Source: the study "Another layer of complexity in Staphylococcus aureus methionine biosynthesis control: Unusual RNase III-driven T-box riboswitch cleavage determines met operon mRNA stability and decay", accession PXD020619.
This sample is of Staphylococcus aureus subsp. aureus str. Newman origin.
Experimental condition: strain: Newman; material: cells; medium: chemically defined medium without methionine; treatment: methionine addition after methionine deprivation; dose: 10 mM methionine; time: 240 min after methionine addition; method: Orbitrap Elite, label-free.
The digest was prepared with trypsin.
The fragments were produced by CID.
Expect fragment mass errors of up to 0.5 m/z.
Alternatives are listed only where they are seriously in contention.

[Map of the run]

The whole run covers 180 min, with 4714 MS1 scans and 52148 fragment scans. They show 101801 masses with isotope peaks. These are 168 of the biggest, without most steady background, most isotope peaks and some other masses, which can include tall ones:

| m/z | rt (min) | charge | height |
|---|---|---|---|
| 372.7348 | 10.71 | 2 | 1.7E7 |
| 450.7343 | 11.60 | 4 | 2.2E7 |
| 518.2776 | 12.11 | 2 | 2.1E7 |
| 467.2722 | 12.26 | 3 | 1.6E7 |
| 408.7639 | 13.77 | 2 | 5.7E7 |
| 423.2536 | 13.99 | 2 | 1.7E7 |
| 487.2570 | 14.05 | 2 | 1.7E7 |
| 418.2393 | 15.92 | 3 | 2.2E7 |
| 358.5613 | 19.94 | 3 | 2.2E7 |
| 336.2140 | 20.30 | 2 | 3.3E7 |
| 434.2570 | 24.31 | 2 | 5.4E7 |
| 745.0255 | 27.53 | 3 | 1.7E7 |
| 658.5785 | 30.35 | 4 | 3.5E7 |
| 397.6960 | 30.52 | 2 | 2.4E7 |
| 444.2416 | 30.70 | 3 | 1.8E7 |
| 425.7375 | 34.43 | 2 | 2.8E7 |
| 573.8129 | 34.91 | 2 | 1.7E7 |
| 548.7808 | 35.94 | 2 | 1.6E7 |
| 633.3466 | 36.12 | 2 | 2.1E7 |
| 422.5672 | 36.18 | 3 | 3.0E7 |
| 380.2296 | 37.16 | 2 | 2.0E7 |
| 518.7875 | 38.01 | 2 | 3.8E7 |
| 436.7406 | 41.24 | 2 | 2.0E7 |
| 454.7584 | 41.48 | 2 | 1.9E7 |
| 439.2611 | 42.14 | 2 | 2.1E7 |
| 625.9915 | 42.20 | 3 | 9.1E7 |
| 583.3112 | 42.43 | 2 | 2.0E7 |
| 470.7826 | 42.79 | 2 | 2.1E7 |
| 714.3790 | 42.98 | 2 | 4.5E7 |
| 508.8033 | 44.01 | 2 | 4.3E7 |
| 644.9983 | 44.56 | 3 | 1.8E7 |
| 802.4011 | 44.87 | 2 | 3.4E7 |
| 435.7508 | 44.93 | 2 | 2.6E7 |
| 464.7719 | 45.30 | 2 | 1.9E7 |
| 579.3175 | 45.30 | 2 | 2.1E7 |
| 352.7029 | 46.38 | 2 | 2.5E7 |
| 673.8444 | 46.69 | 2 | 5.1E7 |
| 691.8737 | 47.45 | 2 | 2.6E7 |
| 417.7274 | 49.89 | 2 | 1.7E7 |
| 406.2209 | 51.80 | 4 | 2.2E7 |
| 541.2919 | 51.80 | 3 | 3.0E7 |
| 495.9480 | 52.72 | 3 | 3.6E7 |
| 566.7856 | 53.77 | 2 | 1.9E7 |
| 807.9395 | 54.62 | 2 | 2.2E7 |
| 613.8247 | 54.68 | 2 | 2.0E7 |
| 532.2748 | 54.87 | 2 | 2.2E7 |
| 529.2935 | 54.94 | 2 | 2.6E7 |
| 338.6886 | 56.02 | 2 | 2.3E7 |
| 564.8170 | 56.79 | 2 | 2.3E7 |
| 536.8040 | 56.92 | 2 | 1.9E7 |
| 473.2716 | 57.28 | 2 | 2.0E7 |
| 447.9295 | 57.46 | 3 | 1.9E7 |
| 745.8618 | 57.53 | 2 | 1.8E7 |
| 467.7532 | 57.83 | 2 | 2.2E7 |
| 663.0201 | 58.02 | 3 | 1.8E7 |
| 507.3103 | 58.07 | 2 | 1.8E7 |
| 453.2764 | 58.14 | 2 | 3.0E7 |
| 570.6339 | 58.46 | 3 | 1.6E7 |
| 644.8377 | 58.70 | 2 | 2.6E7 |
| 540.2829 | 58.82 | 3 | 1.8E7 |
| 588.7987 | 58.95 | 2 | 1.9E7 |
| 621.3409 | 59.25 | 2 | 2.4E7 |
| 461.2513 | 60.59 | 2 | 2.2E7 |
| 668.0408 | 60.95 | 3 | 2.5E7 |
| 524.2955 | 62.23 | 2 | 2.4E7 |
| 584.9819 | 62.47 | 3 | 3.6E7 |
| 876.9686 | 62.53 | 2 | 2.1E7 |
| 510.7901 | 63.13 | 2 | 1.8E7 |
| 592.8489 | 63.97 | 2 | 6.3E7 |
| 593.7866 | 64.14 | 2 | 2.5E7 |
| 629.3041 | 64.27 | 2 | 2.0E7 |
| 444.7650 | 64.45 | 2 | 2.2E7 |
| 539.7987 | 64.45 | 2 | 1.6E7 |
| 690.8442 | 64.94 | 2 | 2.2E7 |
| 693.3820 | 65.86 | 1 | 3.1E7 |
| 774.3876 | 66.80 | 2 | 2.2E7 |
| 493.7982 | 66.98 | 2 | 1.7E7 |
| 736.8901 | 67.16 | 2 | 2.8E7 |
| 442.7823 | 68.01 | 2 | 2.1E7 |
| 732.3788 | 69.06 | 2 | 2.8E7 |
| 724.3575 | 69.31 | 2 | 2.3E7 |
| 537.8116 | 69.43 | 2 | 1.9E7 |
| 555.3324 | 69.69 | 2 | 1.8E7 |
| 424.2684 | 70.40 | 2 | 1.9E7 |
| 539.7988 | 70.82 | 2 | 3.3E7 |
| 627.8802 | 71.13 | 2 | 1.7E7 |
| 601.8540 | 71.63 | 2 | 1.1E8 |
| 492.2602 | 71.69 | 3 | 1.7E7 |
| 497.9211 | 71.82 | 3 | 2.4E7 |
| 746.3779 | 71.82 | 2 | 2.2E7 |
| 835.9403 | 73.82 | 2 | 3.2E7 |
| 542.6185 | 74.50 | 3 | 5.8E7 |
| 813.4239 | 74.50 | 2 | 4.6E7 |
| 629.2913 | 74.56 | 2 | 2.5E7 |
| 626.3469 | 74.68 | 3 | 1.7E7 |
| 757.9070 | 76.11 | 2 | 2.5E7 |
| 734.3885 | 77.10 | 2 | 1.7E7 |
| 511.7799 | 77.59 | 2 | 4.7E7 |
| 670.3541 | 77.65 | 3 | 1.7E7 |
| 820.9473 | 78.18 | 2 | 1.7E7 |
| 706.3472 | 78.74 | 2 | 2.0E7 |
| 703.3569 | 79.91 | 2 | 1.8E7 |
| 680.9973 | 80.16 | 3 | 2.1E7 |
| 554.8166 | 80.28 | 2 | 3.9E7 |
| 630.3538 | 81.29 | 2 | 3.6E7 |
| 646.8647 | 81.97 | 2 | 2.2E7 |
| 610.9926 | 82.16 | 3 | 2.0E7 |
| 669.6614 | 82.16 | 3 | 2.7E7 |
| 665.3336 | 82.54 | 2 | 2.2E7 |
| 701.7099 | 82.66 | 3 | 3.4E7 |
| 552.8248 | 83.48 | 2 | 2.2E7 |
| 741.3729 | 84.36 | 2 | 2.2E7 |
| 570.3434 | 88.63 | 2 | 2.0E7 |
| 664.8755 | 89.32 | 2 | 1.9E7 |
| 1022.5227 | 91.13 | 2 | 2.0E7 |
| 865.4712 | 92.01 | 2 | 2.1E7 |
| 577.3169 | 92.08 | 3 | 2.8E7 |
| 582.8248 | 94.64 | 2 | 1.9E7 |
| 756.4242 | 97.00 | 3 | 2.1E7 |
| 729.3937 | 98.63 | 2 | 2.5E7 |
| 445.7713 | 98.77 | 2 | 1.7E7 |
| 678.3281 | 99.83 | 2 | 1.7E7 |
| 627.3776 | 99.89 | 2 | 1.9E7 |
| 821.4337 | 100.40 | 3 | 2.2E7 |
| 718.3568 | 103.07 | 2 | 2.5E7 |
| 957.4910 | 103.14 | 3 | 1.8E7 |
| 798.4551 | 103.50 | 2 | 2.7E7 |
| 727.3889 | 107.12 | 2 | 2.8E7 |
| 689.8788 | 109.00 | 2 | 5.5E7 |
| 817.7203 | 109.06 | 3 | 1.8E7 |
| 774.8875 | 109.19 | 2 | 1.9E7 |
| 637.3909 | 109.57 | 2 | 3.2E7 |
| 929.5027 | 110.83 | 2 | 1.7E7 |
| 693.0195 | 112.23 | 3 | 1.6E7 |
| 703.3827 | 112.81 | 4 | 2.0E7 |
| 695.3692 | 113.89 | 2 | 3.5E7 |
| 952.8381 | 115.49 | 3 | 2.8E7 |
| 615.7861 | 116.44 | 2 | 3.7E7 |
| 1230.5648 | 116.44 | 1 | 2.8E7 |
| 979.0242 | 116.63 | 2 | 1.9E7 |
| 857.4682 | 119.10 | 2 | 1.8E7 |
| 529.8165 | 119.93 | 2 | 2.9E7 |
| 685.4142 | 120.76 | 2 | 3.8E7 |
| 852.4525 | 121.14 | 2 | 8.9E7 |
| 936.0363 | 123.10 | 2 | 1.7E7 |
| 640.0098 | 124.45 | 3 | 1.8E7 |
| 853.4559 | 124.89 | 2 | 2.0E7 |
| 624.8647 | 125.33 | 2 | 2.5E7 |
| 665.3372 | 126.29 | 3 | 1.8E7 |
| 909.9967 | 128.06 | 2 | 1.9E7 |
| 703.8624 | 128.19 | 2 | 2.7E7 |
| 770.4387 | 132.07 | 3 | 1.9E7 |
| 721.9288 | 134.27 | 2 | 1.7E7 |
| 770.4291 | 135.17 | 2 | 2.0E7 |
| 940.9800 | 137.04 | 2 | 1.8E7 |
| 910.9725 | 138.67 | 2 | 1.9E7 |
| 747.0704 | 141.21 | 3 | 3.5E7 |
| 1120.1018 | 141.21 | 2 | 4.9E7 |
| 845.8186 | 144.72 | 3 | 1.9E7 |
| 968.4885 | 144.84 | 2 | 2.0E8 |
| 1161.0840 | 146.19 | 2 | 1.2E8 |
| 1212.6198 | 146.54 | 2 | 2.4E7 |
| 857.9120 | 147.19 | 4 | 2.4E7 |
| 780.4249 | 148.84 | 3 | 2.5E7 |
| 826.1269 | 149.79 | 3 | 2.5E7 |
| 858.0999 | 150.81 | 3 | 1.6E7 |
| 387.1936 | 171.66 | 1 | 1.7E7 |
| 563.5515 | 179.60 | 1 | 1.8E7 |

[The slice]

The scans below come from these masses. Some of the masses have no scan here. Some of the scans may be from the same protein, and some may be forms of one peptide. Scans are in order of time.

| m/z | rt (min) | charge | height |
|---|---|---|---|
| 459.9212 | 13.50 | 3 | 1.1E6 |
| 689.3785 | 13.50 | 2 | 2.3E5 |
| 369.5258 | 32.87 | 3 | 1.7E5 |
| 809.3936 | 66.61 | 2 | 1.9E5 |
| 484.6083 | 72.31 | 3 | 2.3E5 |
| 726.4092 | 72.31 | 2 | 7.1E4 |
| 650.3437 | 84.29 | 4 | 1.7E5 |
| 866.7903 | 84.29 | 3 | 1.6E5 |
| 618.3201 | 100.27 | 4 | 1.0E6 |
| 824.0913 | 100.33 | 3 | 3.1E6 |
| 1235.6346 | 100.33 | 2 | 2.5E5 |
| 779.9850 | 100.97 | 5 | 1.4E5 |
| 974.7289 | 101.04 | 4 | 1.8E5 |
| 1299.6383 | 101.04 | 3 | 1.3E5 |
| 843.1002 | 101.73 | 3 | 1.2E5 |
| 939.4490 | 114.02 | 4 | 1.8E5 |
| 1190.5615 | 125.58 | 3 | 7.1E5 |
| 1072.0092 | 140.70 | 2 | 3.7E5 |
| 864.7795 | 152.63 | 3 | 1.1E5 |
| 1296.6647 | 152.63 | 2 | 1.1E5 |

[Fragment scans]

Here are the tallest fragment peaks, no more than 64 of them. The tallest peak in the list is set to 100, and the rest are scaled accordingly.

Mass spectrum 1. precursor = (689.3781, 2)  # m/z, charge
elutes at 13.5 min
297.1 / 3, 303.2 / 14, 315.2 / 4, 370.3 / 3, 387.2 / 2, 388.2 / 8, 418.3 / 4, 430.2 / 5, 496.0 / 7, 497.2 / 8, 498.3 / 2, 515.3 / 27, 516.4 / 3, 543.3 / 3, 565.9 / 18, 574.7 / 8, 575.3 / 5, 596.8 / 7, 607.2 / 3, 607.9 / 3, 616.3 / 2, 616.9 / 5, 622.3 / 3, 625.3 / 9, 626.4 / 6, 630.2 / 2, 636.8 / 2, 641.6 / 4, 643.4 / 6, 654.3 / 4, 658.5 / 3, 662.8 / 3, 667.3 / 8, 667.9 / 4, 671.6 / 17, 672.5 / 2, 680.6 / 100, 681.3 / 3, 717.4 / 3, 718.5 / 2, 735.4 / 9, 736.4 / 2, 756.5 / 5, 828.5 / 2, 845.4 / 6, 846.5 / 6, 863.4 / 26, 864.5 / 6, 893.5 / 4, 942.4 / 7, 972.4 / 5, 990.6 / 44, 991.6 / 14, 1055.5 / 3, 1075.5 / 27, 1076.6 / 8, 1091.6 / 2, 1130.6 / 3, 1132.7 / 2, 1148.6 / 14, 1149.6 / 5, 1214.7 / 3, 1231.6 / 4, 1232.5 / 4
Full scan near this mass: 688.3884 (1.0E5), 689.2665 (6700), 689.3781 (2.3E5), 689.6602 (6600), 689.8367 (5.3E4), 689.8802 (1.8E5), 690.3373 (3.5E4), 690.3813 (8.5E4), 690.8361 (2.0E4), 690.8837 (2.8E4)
Annotation:
303.2  y3 +GVK
418.3  y4 +N[+0.9840]
515.3  y5 +P
643.4  y6 +Q
756.5  y7 +I
893.5  y8 +H
990.6  y9 +P
1091.6  y10 +T
1148.6  y11 +G
574.7  y11++
388.2  b4
622.3  b6 +PH
735.4  b7 +I
863.4  b8 +Q
1075.5  b10 +PN[+0.9840]
1132.7  b11 +G
1231.6  b12 +V
497.2  y5-H2O
625.3  y6-H2O
1130.6  y11-H2O
565.9  y11-H2O++
370.3  b4-H2O
717.4  b7-H2O
845.4  b8-H2O
846.5  b8-NH3
942.4  b9-H2O
1214.7  b12-NH3
680.6  p-H2O++
516.4  y5 13C
736.4  b7 13C
864.5  b8 13C
991.6  y9 13C
1076.6  b10 13C
1149.6  y11 13C
Leading candidate: TKGTPHIQPN[+0.9840]GVK
Estimated confidence: almost certain
Source protein: Purine nucleoside phosphorylase DeoD-type (deoD, A0A0H3K9T7)

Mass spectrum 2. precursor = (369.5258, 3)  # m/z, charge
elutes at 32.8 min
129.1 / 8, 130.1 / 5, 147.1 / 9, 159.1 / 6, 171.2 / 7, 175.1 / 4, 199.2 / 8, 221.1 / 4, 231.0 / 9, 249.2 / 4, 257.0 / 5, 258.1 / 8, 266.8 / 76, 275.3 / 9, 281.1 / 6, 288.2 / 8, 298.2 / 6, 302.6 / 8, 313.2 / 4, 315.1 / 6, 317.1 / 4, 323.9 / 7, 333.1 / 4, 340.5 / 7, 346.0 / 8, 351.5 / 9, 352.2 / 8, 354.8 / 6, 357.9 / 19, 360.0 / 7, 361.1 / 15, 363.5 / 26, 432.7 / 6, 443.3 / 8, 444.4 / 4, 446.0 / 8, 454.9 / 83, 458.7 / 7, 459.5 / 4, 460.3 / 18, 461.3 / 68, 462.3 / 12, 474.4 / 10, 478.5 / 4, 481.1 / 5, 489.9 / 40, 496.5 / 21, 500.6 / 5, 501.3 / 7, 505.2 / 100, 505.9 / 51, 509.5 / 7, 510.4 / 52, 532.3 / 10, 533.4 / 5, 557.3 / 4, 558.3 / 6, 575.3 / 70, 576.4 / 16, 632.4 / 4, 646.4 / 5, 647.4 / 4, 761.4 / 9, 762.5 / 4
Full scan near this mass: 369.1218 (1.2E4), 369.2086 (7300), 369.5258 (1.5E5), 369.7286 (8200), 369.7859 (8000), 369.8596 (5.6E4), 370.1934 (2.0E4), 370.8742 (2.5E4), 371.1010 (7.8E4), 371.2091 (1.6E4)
Annotation:
147.1  y1 +K
275.3  y2 +K
461.3  y3 +W
532.3  y4 +A
266.8  y4++
761.4  y6 +ND
454.9  y7++ +F
505.2  y8++ +T
199.2  b2 +PT
460.3  b4 +FN
575.3  b5 +D
288.2  b5++
646.4  b6 +A
496.5  y8-H2O++
557.3  b5-H2O
171.2  a2
231.0  b4++ or y3++
363.5  p-H2O+++
159.1  imm W
462.3  y3 13C
533.4  y4 13C
576.4  b5 13C
762.5  y6 13C
Leading candidate: PTFNDAWKK
Estimated confidence: almost certain
Source protein: Purine nucleoside phosphorylase DeoD-type (deoD, A0A0H3K9T7)

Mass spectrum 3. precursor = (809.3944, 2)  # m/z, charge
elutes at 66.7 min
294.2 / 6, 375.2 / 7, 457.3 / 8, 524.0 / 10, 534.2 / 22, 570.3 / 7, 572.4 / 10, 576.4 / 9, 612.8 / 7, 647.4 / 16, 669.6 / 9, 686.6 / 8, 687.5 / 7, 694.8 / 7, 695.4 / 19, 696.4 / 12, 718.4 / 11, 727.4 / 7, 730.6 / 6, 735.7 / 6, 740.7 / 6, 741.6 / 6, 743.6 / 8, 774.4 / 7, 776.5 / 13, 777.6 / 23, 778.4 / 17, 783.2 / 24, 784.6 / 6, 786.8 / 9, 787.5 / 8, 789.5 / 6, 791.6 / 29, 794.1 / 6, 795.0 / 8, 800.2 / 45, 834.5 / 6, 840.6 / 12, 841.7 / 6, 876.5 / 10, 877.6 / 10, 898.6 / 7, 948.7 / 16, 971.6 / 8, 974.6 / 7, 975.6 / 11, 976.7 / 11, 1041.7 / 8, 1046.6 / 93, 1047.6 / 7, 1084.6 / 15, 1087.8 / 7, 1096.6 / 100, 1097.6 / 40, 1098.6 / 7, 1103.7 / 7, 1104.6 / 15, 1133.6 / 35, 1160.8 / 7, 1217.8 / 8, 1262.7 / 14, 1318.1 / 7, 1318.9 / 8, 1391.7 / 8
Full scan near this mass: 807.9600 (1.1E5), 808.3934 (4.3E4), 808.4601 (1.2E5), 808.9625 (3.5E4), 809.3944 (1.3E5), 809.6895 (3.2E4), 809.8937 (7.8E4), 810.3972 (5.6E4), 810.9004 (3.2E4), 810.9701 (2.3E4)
Annotation:
534.2  y4
647.4  y5 +L
718.4  y6 +A
789.5  y7 +A
1046.6  y9 +PC[+57.0215]
524.0  y9++
1133.6  y10 +S
1262.7  y11 +E
1391.7  y12 +E
572.4  b5
669.6  b6 +P
971.6  b9 +C[+57.0215]AA
1084.6  b10 +L
457.3  a4
800.2  p-H2O++
1047.6  y9 13C
Leading candidate: LIEESPC[+57.0215]AALTEER
Estimated confidence: almost certain
Source protein: Acetyl-CoA biotin carboxylase (accC, A0A0H3KD25)

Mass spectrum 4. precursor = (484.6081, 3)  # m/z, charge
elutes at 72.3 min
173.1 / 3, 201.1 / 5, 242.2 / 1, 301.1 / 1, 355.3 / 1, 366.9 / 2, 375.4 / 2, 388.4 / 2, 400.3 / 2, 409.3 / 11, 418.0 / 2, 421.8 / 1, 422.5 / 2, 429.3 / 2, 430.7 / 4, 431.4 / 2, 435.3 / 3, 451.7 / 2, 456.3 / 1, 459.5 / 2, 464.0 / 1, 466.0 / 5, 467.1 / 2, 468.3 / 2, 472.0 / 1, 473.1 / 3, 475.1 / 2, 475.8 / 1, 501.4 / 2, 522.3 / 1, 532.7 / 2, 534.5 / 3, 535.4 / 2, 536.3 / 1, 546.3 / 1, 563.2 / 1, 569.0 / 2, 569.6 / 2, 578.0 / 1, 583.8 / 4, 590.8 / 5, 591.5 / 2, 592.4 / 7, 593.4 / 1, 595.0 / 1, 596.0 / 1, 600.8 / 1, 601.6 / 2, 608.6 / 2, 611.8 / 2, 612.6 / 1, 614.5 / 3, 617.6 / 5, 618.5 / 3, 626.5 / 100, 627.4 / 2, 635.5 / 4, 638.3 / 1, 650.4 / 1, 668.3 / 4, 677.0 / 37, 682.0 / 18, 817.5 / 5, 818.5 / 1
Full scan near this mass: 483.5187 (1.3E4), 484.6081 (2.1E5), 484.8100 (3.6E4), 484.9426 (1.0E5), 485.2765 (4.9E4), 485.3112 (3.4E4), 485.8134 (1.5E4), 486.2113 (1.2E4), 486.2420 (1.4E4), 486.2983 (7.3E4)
Annotation:
592.4  y5
817.5  y7 +PQ
409.3  y7++
466.0  y8++ +L
534.5  y9++ +H
590.8  y10++ +L
626.5  y11++ +A
677.0  y12++ +T
201.1  b2 +VT
635.5  b6
430.7  b8++ +PQ
459.5  b9++ +G
593.4  y5 13C
818.5  y7 13C
Leading candidate: VTALHLPQGFNVR
Estimated confidence: almost certain
Source protein: Acetyl-CoA biotin carboxylase (accC, A0A0H3KD25)

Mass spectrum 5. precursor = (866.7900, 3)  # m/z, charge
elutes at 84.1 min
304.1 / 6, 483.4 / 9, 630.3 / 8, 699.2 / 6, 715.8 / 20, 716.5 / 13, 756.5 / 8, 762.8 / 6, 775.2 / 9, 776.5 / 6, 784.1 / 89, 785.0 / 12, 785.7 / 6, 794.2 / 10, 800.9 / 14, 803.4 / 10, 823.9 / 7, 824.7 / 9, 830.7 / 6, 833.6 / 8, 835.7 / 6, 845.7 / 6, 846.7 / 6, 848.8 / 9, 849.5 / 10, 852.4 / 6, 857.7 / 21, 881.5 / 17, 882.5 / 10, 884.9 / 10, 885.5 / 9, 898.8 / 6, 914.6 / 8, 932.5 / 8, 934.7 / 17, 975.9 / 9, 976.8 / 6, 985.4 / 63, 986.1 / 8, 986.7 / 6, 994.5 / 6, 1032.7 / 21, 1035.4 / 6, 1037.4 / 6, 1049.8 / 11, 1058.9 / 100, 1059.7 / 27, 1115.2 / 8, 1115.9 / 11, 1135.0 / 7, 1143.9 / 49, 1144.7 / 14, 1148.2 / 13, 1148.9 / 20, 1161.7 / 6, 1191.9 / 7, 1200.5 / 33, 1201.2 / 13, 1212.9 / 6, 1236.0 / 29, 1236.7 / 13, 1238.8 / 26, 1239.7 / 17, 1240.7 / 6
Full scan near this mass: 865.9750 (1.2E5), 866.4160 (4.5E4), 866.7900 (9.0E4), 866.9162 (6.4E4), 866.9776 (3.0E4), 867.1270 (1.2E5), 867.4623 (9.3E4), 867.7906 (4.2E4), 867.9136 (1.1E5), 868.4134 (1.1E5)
Annotation:
304.1  y2 +ER
803.4  y7
932.5  y8 +E
715.8  y12++
784.1  y13++ +H
884.9  y15++ +SD
934.7  y16++ +V
985.4  y17++ +T
1058.9  y18++ +F
1115.2  y19++ +I
1143.9  y20++ +G
762.8  y20+++
1200.5  y21++ +L
1236.0  y22++ +A
483.4  b5
630.3  b6 +F
830.7  b8 +TV
1032.7  b10 +SD
776.5  b14++
898.8  b16++ +DE
1148.2  b21++
1212.9  b22++ +E
Leading candidate: KALGIFTVSDHILRDEATTPEER
Estimated confidence: almost certain
Source protein: Purine nucleoside phosphorylase DeoD-type (deoD, A0A0H3K9T7)

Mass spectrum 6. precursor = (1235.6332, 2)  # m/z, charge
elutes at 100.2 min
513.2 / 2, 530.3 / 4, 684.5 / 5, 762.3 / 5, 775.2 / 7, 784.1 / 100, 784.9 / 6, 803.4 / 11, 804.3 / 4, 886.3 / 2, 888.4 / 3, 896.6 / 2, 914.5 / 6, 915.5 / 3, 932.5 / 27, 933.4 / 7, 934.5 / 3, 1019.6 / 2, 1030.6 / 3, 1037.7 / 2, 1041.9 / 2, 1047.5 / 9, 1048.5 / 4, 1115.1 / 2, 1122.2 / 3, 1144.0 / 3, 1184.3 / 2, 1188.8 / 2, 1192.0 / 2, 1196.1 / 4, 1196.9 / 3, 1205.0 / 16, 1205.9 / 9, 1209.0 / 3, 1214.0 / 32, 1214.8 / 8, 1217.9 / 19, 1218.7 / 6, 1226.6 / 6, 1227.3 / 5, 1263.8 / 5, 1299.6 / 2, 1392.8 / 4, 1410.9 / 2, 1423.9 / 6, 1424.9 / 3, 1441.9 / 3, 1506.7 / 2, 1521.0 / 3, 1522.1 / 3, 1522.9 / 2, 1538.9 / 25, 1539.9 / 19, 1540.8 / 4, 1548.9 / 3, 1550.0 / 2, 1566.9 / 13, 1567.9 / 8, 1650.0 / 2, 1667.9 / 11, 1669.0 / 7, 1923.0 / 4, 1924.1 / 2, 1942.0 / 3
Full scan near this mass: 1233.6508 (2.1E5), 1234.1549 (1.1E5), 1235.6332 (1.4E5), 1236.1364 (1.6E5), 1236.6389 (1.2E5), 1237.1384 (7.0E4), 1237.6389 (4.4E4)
Against scan 5, this peptide measures about 128.10 Da lighter. Shared peaks include that scan's y7, y8, y13++ and y19++.
Annotation:
530.3  y4
803.4  y7 +ATT
932.5  y8 +E
1047.5  y9 +D
1566.9  y13
784.1  y13++
1115.1  y19++
1423.9  b13
1538.9  b14 +D
1667.9  b15 +E
513.2  y4-NH3
914.5  y8-H2O
1030.6  y9-NH3
1299.6  y11-NH3
1548.9  y13-H2O
684.5  b7-H2O
1650.0  b15-H2O
1923.0  b18-H2O
1226.6  p-H2O++
804.3  y7 13C
933.4  y8 13C
1048.5  y9 13C
1424.9  b13 13C
1539.9  b14 13C
1550.0  y13-H2O 13C
1567.9  y13 13C
1669.0  b15 13C
Leading candidate: ALGIFTVSDHILRDEATTPEER
Estimated confidence: highly likely
Source protein: Purine nucleoside phosphorylase DeoD-type (deoD, A0A0H3K9T7)

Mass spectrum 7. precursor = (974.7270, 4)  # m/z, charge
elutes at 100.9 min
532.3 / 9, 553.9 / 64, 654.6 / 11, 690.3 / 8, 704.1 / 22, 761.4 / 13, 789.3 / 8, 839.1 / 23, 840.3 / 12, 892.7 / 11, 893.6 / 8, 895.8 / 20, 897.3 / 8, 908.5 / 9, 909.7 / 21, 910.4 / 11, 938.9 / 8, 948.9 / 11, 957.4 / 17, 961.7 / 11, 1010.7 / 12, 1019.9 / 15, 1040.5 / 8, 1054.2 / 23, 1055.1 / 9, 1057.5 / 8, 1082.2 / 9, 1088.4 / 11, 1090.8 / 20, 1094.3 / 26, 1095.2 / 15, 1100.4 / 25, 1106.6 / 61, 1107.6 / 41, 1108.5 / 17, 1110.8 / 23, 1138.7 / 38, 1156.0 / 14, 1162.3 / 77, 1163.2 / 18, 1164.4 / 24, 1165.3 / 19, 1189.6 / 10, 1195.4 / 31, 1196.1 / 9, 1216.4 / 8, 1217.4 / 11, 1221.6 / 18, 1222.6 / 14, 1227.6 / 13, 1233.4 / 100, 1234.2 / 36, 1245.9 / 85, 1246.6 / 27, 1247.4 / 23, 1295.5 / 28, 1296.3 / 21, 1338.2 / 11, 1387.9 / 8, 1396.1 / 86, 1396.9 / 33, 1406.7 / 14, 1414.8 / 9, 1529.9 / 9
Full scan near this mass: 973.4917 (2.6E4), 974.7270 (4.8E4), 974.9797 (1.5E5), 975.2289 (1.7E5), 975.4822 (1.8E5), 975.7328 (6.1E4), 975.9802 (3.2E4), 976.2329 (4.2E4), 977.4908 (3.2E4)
Annotation:
532.3  y4
761.4  y6 +ND
908.5  y7 +F
1106.6  y9 +PT
553.9  y9++
1221.6  y10 +D
1010.7  y17++
1054.2  y18++ +S
1110.8  y19++ +L
1217.4  y21++ +NV
1295.5  y23++ +VG
1057.5  y29+++
1162.3  y32+++ +ADQ
1195.4  y33+++ +V
1233.4  y34+++ +N
897.3  b9
654.6  b13++
789.3  b16++ +VGN
839.1  b17++ +V
895.8  b18++ +L
938.9  b19++ +S
1090.8  b22++ +SDT
1164.4  b23++ +F
1338.2  b26++ +YNA
892.7  b26+++
1396.1  b27++ +D
704.1  b14++ or y12++
909.7  y24+++ or y15++
1245.9  y22++ or b24++
1406.7  y12 or b14
1107.6  y9 13C
1222.6  y10 13C
Leading candidate: AKNVADQIGATTHVGNVLSSDTFYNADPTFNDAWKK
Estimated confidence: almost certain
Source protein: Purine nucleoside phosphorylase DeoD-type (deoD, A0A0H3K9T7)

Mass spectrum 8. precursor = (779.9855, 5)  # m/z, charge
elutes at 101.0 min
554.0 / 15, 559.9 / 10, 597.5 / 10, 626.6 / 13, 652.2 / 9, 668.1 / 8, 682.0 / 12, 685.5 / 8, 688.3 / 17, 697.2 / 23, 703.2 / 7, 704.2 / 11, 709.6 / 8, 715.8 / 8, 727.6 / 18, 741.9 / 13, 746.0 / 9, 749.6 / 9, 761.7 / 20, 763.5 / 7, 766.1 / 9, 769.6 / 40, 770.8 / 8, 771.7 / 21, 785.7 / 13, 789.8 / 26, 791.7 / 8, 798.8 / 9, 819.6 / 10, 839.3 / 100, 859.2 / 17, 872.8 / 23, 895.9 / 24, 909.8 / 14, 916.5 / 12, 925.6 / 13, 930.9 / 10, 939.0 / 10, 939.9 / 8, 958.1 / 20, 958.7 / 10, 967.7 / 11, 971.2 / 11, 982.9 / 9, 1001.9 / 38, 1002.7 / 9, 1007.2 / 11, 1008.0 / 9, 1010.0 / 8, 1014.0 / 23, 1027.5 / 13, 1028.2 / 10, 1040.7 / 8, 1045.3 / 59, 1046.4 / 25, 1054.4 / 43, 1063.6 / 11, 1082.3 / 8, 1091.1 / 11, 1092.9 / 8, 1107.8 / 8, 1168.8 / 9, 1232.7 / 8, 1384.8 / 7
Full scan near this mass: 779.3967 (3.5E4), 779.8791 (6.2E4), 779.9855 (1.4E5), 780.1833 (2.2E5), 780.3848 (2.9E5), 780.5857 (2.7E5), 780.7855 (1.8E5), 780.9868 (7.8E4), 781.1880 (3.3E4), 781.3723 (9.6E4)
The same neutral mass as scan 7, at another charge and at about the same time. Recurring here: scan 7's b17++, b19++, y9++ and y18++.
Annotation:
554.0  y9++
1054.4  y18++
703.2  y18+++
839.3  b17++
939.0  b19++ +LS
982.9  b20++ +S
709.6  b7-H2O
704.2  b14++ or y12++
727.6  b22+++ or b7
909.8  y24+++ or y15++
Leading candidate: AKNVADQIGATTHVGNVLSSDTFYNADPTFNDAWKK
Estimated confidence: highly likely
Source protein: Purine nucleoside phosphorylase DeoD-type (deoD, A0A0H3K9T7)

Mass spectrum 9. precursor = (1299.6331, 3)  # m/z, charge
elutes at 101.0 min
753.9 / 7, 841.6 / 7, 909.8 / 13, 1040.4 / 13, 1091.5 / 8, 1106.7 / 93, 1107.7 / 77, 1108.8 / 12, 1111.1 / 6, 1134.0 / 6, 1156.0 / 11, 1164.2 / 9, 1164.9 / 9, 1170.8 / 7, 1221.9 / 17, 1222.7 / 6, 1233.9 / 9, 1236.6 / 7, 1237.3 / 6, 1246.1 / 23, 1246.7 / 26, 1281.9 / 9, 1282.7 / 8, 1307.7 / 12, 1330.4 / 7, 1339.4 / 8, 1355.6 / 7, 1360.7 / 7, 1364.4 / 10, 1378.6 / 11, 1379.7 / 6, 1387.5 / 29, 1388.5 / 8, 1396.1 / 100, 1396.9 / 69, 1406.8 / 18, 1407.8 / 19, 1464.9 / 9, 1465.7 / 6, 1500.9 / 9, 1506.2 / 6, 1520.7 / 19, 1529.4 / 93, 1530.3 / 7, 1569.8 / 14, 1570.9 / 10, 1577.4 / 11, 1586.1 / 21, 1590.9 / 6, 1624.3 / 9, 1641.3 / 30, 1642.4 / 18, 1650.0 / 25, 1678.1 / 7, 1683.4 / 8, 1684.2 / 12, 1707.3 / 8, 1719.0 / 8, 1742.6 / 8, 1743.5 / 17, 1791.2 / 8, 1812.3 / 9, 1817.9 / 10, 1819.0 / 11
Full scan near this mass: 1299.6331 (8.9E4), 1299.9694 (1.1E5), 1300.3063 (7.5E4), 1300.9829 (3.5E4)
Annotation:
1106.7  y9
1221.9  y10 +D
1569.8  y13 +YNA
1817.9  y15 +TF
1364.4  y24++
1500.9  y27++ +ATT
1529.4  y28++ +G
1586.1  y29++ +I
1650.0  y30++ +Q
1707.3  y31++ +D
1170.8  b12
1307.7  b13 +H
1678.1  b17
1791.2  b18 +L
1091.5  b22++
1164.9  b23++ +F
1396.1  b27++
1683.4  b32++
1719.0  b33++ +A
1812.3  b34++ +W
1387.5  b27-H2O++
1040.4  b21++ or b30-H2O+++
1246.1  y22++ or b24++
1406.8  y12 or b14
1107.7  y9 13C
1570.9  y13 13C
1819.0  y15 13C
Leading candidate: AKNVADQIGATTHVGN[+0.9840]VLSSDTFYNADPTFNDAWKK
Estimated confidence: about even
Runners-up: AKNVADQIGATTHVGNVLSSDTFYN[+0.9840]ADPTFNDAWKK (less likely); AKNVADQIGATTHVGNVLSSDTFYNADPTFN[+0.9840]DAWKK (less likely)
Source protein: Purine nucleoside phosphorylase DeoD-type (deoD, A0A0H3K9T7), if the peptide is right

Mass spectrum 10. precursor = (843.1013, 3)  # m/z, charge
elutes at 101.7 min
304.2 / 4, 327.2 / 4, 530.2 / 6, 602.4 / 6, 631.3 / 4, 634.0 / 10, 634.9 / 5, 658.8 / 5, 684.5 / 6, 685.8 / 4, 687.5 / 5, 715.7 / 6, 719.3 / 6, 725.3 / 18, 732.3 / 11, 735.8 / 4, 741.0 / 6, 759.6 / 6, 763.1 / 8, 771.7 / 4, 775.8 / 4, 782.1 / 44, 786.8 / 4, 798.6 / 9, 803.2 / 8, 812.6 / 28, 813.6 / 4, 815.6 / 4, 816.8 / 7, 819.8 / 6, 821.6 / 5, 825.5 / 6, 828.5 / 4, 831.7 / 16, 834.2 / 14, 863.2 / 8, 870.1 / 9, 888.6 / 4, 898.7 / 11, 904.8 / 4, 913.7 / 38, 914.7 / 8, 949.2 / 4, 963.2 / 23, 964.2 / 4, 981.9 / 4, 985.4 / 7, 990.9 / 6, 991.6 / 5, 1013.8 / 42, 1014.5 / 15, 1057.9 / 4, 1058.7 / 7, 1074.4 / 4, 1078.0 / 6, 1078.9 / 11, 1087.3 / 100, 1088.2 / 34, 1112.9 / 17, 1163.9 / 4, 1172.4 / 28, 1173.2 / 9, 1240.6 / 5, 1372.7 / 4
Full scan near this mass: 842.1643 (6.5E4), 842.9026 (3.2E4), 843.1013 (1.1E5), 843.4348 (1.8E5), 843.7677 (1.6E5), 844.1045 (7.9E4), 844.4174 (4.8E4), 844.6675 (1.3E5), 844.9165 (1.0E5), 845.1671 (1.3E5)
Against scan 6, this peptide measures about 57.03 Da heavier. Recurring here: that scan's y4 and y7. Moved by the same mass, divided by the ion's charge: that scan's y13++ to 812.6.
Annotation:
304.2  y2 +ER
530.2  y4 +PE
631.3  y5 +T
732.3  y6 +T
803.2  y7 +A
602.4  y10++ +RDE
658.8  y11++ +L
812.6  y13++ +H[+57.0215]I
870.1  y14++ +D
913.7  y15++ +S
963.2  y16++ +V
1013.8  y17++ +T
1087.3  y18++ +F
725.3  y18+++
1172.4  y20++ +GI
782.1  y20+++
741.0  b13++
798.6  b14++ +D
863.2  b15++ +E
898.7  b16++ +A
949.2  b17++ +T
1112.9  b20++ +TPE
Leading candidate: ALGIFTVSDH[+57.0215]ILRDEATTPEER
Estimated confidence: more likely than not
Source protein: Purine nucleoside phosphorylase DeoD-type (deoD, A0A0H3K9T7), if the peptide is right

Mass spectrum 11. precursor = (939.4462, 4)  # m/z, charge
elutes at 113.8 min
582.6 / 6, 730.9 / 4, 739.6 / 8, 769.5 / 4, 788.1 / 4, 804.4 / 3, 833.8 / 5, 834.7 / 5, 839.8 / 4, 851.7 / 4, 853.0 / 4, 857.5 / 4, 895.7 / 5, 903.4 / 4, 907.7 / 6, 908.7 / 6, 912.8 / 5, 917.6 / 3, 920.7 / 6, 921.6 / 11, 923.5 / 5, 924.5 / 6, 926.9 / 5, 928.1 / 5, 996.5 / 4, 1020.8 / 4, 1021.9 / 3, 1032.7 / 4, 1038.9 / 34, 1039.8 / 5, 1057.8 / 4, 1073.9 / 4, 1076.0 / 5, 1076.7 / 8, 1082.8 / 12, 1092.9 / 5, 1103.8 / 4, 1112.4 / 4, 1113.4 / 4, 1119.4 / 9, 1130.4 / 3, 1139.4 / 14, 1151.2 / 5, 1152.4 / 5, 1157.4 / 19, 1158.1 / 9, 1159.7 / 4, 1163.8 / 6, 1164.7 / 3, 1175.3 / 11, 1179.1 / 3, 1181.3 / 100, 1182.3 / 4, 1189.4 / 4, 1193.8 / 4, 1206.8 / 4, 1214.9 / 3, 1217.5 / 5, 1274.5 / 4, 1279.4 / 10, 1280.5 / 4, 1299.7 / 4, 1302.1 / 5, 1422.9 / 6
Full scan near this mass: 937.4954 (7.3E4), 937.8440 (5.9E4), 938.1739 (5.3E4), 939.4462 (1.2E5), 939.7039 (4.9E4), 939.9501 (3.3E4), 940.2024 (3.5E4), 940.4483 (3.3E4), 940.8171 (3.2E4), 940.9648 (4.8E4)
Annotation:
1279.4  y10
1082.8  y18++
1139.4  y19++ +L
1038.9  y28+++
1076.7  y29+++ +I
1119.4  y30+++ +Q
1181.3  y32+++ +AD
769.5  b8
1175.3  y32-H2O+++
1280.5  y10 13C
Leading candidate: NVADQIGATTHVGNVLSSDTFYNADPTFNDAWK[+58.0055]K
Estimated confidence: less likely
Source protein: Purine nucleoside phosphorylase DeoD-type (deoD, A0A0H3K9T7), if the peptide is right

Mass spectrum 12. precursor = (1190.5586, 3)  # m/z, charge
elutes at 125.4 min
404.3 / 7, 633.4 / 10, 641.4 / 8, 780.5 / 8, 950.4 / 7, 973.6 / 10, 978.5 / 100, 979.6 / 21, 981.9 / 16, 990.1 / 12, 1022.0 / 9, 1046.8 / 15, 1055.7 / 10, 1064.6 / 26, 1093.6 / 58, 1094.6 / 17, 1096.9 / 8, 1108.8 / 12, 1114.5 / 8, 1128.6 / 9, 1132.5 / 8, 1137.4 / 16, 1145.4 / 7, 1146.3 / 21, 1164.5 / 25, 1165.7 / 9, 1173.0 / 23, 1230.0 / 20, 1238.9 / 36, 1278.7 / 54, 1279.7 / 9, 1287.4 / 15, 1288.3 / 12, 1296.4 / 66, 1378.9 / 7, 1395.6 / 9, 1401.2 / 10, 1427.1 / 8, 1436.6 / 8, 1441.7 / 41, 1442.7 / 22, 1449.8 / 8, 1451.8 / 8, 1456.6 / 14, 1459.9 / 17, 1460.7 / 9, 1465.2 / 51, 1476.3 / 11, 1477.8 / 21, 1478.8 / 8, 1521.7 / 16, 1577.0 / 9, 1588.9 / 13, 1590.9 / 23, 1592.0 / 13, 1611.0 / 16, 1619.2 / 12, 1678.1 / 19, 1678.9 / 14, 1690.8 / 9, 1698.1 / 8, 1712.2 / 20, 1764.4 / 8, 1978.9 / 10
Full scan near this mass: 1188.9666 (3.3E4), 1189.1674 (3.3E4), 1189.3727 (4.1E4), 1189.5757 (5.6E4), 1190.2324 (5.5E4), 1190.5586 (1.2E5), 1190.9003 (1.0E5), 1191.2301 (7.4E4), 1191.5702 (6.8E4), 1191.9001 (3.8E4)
Annotation:
404.3  y3 +AWK
633.4  y5 +ND
780.5  y6 +F
978.5  y8 +PT
1093.6  y9 +D
1164.5  y10 +A
1442.7  y12 +YN[+0.9840]
1690.8  y14 +TF
1096.9  y19++
1401.2  y25++
1436.6  y26++ +A
1465.2  y27++ +G
1521.7  y28++ +I
641.4  b6
1378.9  b14
1477.8  b15 +V
1590.9  b16 +L
1064.6  b21++
1146.3  b22++ +Y
1238.9  b24++ +N[+0.9840]A
1296.4  b25++ +D
1395.6  b27++ +PT
1619.2  b31++
1712.2  b32++ +W
1577.0  y29-H2O++
1055.7  b21-H2O++
1449.8  a15
979.6  y8 13C
1094.6  y9 13C
1165.7  y10 13C
1478.8  b15 13C
1592.0  b16 13C
Leading candidate: NVADQIGATTHVGNVLSSDTFYN[+0.9840]ADPTFNDAWK
Estimated confidence: about even
Runners-up: NVADQIGATTHVGN[+0.9840]VLSSDTFYNADPTFNDAWK (less likely)
Source protein: Purine nucleoside phosphorylase DeoD-type (deoD, A0A0H3K9T7), if the peptide is right

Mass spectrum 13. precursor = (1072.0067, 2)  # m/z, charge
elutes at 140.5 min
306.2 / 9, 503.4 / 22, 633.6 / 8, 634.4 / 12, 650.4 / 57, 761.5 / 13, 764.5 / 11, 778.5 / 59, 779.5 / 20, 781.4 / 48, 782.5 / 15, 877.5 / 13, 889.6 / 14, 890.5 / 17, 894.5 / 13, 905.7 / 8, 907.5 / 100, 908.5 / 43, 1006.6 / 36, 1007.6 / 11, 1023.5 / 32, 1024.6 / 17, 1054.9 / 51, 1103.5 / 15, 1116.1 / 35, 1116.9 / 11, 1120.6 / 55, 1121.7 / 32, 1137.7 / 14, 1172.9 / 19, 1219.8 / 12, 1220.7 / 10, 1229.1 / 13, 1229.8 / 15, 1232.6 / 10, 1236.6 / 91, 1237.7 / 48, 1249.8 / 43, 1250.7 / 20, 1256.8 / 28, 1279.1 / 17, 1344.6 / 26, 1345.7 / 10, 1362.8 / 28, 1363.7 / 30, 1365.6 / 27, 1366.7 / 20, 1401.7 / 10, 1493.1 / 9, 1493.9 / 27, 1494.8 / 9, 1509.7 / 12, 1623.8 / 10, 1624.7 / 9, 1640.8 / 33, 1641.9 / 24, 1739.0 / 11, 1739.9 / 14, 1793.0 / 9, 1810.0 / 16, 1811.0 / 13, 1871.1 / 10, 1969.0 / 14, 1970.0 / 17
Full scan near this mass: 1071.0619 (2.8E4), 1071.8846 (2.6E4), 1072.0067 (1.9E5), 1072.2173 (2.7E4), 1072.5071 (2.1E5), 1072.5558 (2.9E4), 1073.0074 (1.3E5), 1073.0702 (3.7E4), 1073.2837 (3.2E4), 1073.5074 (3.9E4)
Annotation:
503.4  y4
650.4  y5 +F
778.5  y6 +Q
907.5  y7 +E
1006.6  y8 +V
1120.6  y9 +N
1249.8  y10 +E
1362.8  y11 +L
1509.7  y12 +F
1739.0  y14 +DN
1810.0  y15 +A
905.7  y15++
634.4  b5
781.4  b6 +F
894.5  b7 +L
1023.5  b8 +E
1137.7  b9 +N
1236.6  b10 +V
1365.6  b11 +E
1493.9  b12 +Q
1640.8  b13 +F
1969.0  b16 +NDV
890.5  y7-NH3
1103.5  y9-NH3
1232.6  y10-NH3
1344.6  y11-H2O
764.5  b6-NH3
877.5  b7-NH3
306.2  a2
1623.8  y13 or b13-NH3
779.5  y6 13C
782.5  b6 13C
908.5  y7 13C
1007.6  y8 13C
1024.6  b8 13C
1121.7  y9 13C
1237.7  b10 13C
1250.7  y10 13C
1345.7  y11-H2O 13C
1363.7  y11 13C
1366.7  b11 13C
1494.8  b12 13C
1641.9  b13 13C
1739.9  y14 13C
1811.0  y15 13C
1970.0  b16 13C
Leading candidate: [+57.0215]-YIADNFLENVEQFNDVR
Estimated confidence: more likely than not
Source protein: Purine nucleoside phosphorylase DeoD-type (deoD, A0A0H3K9T7), if the peptide is right

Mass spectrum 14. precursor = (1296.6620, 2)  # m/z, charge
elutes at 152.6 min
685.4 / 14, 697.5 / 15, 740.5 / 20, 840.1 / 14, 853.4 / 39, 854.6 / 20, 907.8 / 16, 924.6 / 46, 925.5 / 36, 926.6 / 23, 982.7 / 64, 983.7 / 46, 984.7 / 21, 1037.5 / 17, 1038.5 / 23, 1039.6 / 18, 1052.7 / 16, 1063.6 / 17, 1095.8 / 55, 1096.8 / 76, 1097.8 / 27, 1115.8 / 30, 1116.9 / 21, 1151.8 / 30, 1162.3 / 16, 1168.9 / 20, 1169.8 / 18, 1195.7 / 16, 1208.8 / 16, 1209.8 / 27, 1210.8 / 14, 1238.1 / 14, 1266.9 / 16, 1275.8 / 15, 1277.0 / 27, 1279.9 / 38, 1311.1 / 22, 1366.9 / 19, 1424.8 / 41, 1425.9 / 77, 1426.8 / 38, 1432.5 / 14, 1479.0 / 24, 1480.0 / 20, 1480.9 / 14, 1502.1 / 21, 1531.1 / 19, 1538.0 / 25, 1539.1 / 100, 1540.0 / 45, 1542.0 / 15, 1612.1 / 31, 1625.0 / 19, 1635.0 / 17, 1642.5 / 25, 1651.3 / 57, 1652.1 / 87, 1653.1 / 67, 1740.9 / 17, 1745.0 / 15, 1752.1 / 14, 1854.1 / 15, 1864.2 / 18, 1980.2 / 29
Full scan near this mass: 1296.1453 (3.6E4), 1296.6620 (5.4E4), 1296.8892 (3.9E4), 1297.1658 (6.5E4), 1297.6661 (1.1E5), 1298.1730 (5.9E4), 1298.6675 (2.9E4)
Annotation:
853.4  y7
982.7  y8 +E
1095.8  y9 +I
1208.8  y10 +I
1424.8  y12 +DT
1538.0  y13 +L
1651.3  y14 +L
1864.2  y16 +NV
1168.9  b11
1854.1  b17
924.6  b9-H2O
1037.5  b10-H2O
1038.5  b10-NH3
1366.9  b13-H2O
854.6  y7 13C
983.7  y8 13C
1039.6  b10-NH3 13C
1169.8  b11 13C
Leading candidate: EIADNADNVLLDTIIENGFFIQK
Estimated confidence: highly likely
Source protein: Staphylococcal accessory gene regulator protein C (agrC, A0A0H3K9P2)

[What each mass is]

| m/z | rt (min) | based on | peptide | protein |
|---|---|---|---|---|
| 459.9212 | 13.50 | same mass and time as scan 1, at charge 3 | TKGTPHIQPN[+0.9840]GVK | deoD |
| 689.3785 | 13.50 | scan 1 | TKGTPHIQPN[+0.9840]GVK | deoD |
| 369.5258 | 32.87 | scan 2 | PTFNDAWKK | deoD |
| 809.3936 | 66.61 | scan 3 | LIEESPC[+57.0215]AALTEER | accC |
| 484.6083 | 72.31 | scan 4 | VTALHLPQGFNVR | accC |
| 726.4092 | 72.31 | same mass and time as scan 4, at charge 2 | VTALHLPQGFNVR | accC |
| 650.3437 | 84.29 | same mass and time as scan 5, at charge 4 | KALGIFTVSDHILRDEATTPEER | deoD |
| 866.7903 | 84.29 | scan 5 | KALGIFTVSDHILRDEATTPEER | deoD |
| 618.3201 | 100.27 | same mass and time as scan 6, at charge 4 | ALGIFTVSDHILRDEATTPEER | deoD |
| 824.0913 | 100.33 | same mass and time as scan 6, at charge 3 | ALGIFTVSDHILRDEATTPEER | deoD |
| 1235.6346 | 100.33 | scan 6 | ALGIFTVSDHILRDEATTPEER | deoD |
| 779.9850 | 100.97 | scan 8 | AKNVADQIGATTHVGNVLSSDTFYNADPTFNDAWKK | deoD |
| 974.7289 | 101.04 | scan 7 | AKNVADQIGATTHVGNVLSSDTFYNADPTFNDAWKK | deoD |
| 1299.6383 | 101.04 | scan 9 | AKNVADQIGATTHVGN[+0.9840]VLSSDTFYNADPTFNDAWKK (only a guess) | deoD, if the peptide is right |
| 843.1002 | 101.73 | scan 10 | ALGIFTVSDH[+57.0215]ILRDEATTPEER (uncertain) | deoD, if the peptide is right |
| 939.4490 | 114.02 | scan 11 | NVADQIGATTHVGNVLSSDTFYNADPTFNDAWK[+58.0055]K (only a guess) | deoD, if the peptide is right |
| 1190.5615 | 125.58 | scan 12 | NVADQIGATTHVGNVLSSDTFYN[+0.9840]ADPTFNDAWK (only a guess) | deoD, if the peptide is right |
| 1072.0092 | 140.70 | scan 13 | [+57.0215]-YIADNFLENVEQFNDVR (uncertain) | deoD, if the peptide is right |
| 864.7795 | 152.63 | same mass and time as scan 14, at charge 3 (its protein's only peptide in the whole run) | EIADNADNVLLDTIIENGFFIQK | agrC (rests on one peptide) |
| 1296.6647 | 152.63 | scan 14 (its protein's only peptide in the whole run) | EIADNADNVLLDTIIENGFFIQK | agrC (rests on one peptide) |

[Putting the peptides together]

- Scans 1, 2, 5, 6, 7 and 8: 5 peptides of Purine nucleoside phosphorylase DeoD-type (deoD, A0A0H3K9T7). These scans cover residues 2-14, 140-175 and 198-220 of its 236 residues. Scans 9, 10, 11, 12 and 13 may belong here too.
- Scans 3 and 4: 2 peptides of Acetyl-CoA biotin carboxylase (accC, A0A0H3KD25). These scans cover residues 237-250 and 353-365 of its 453 residues.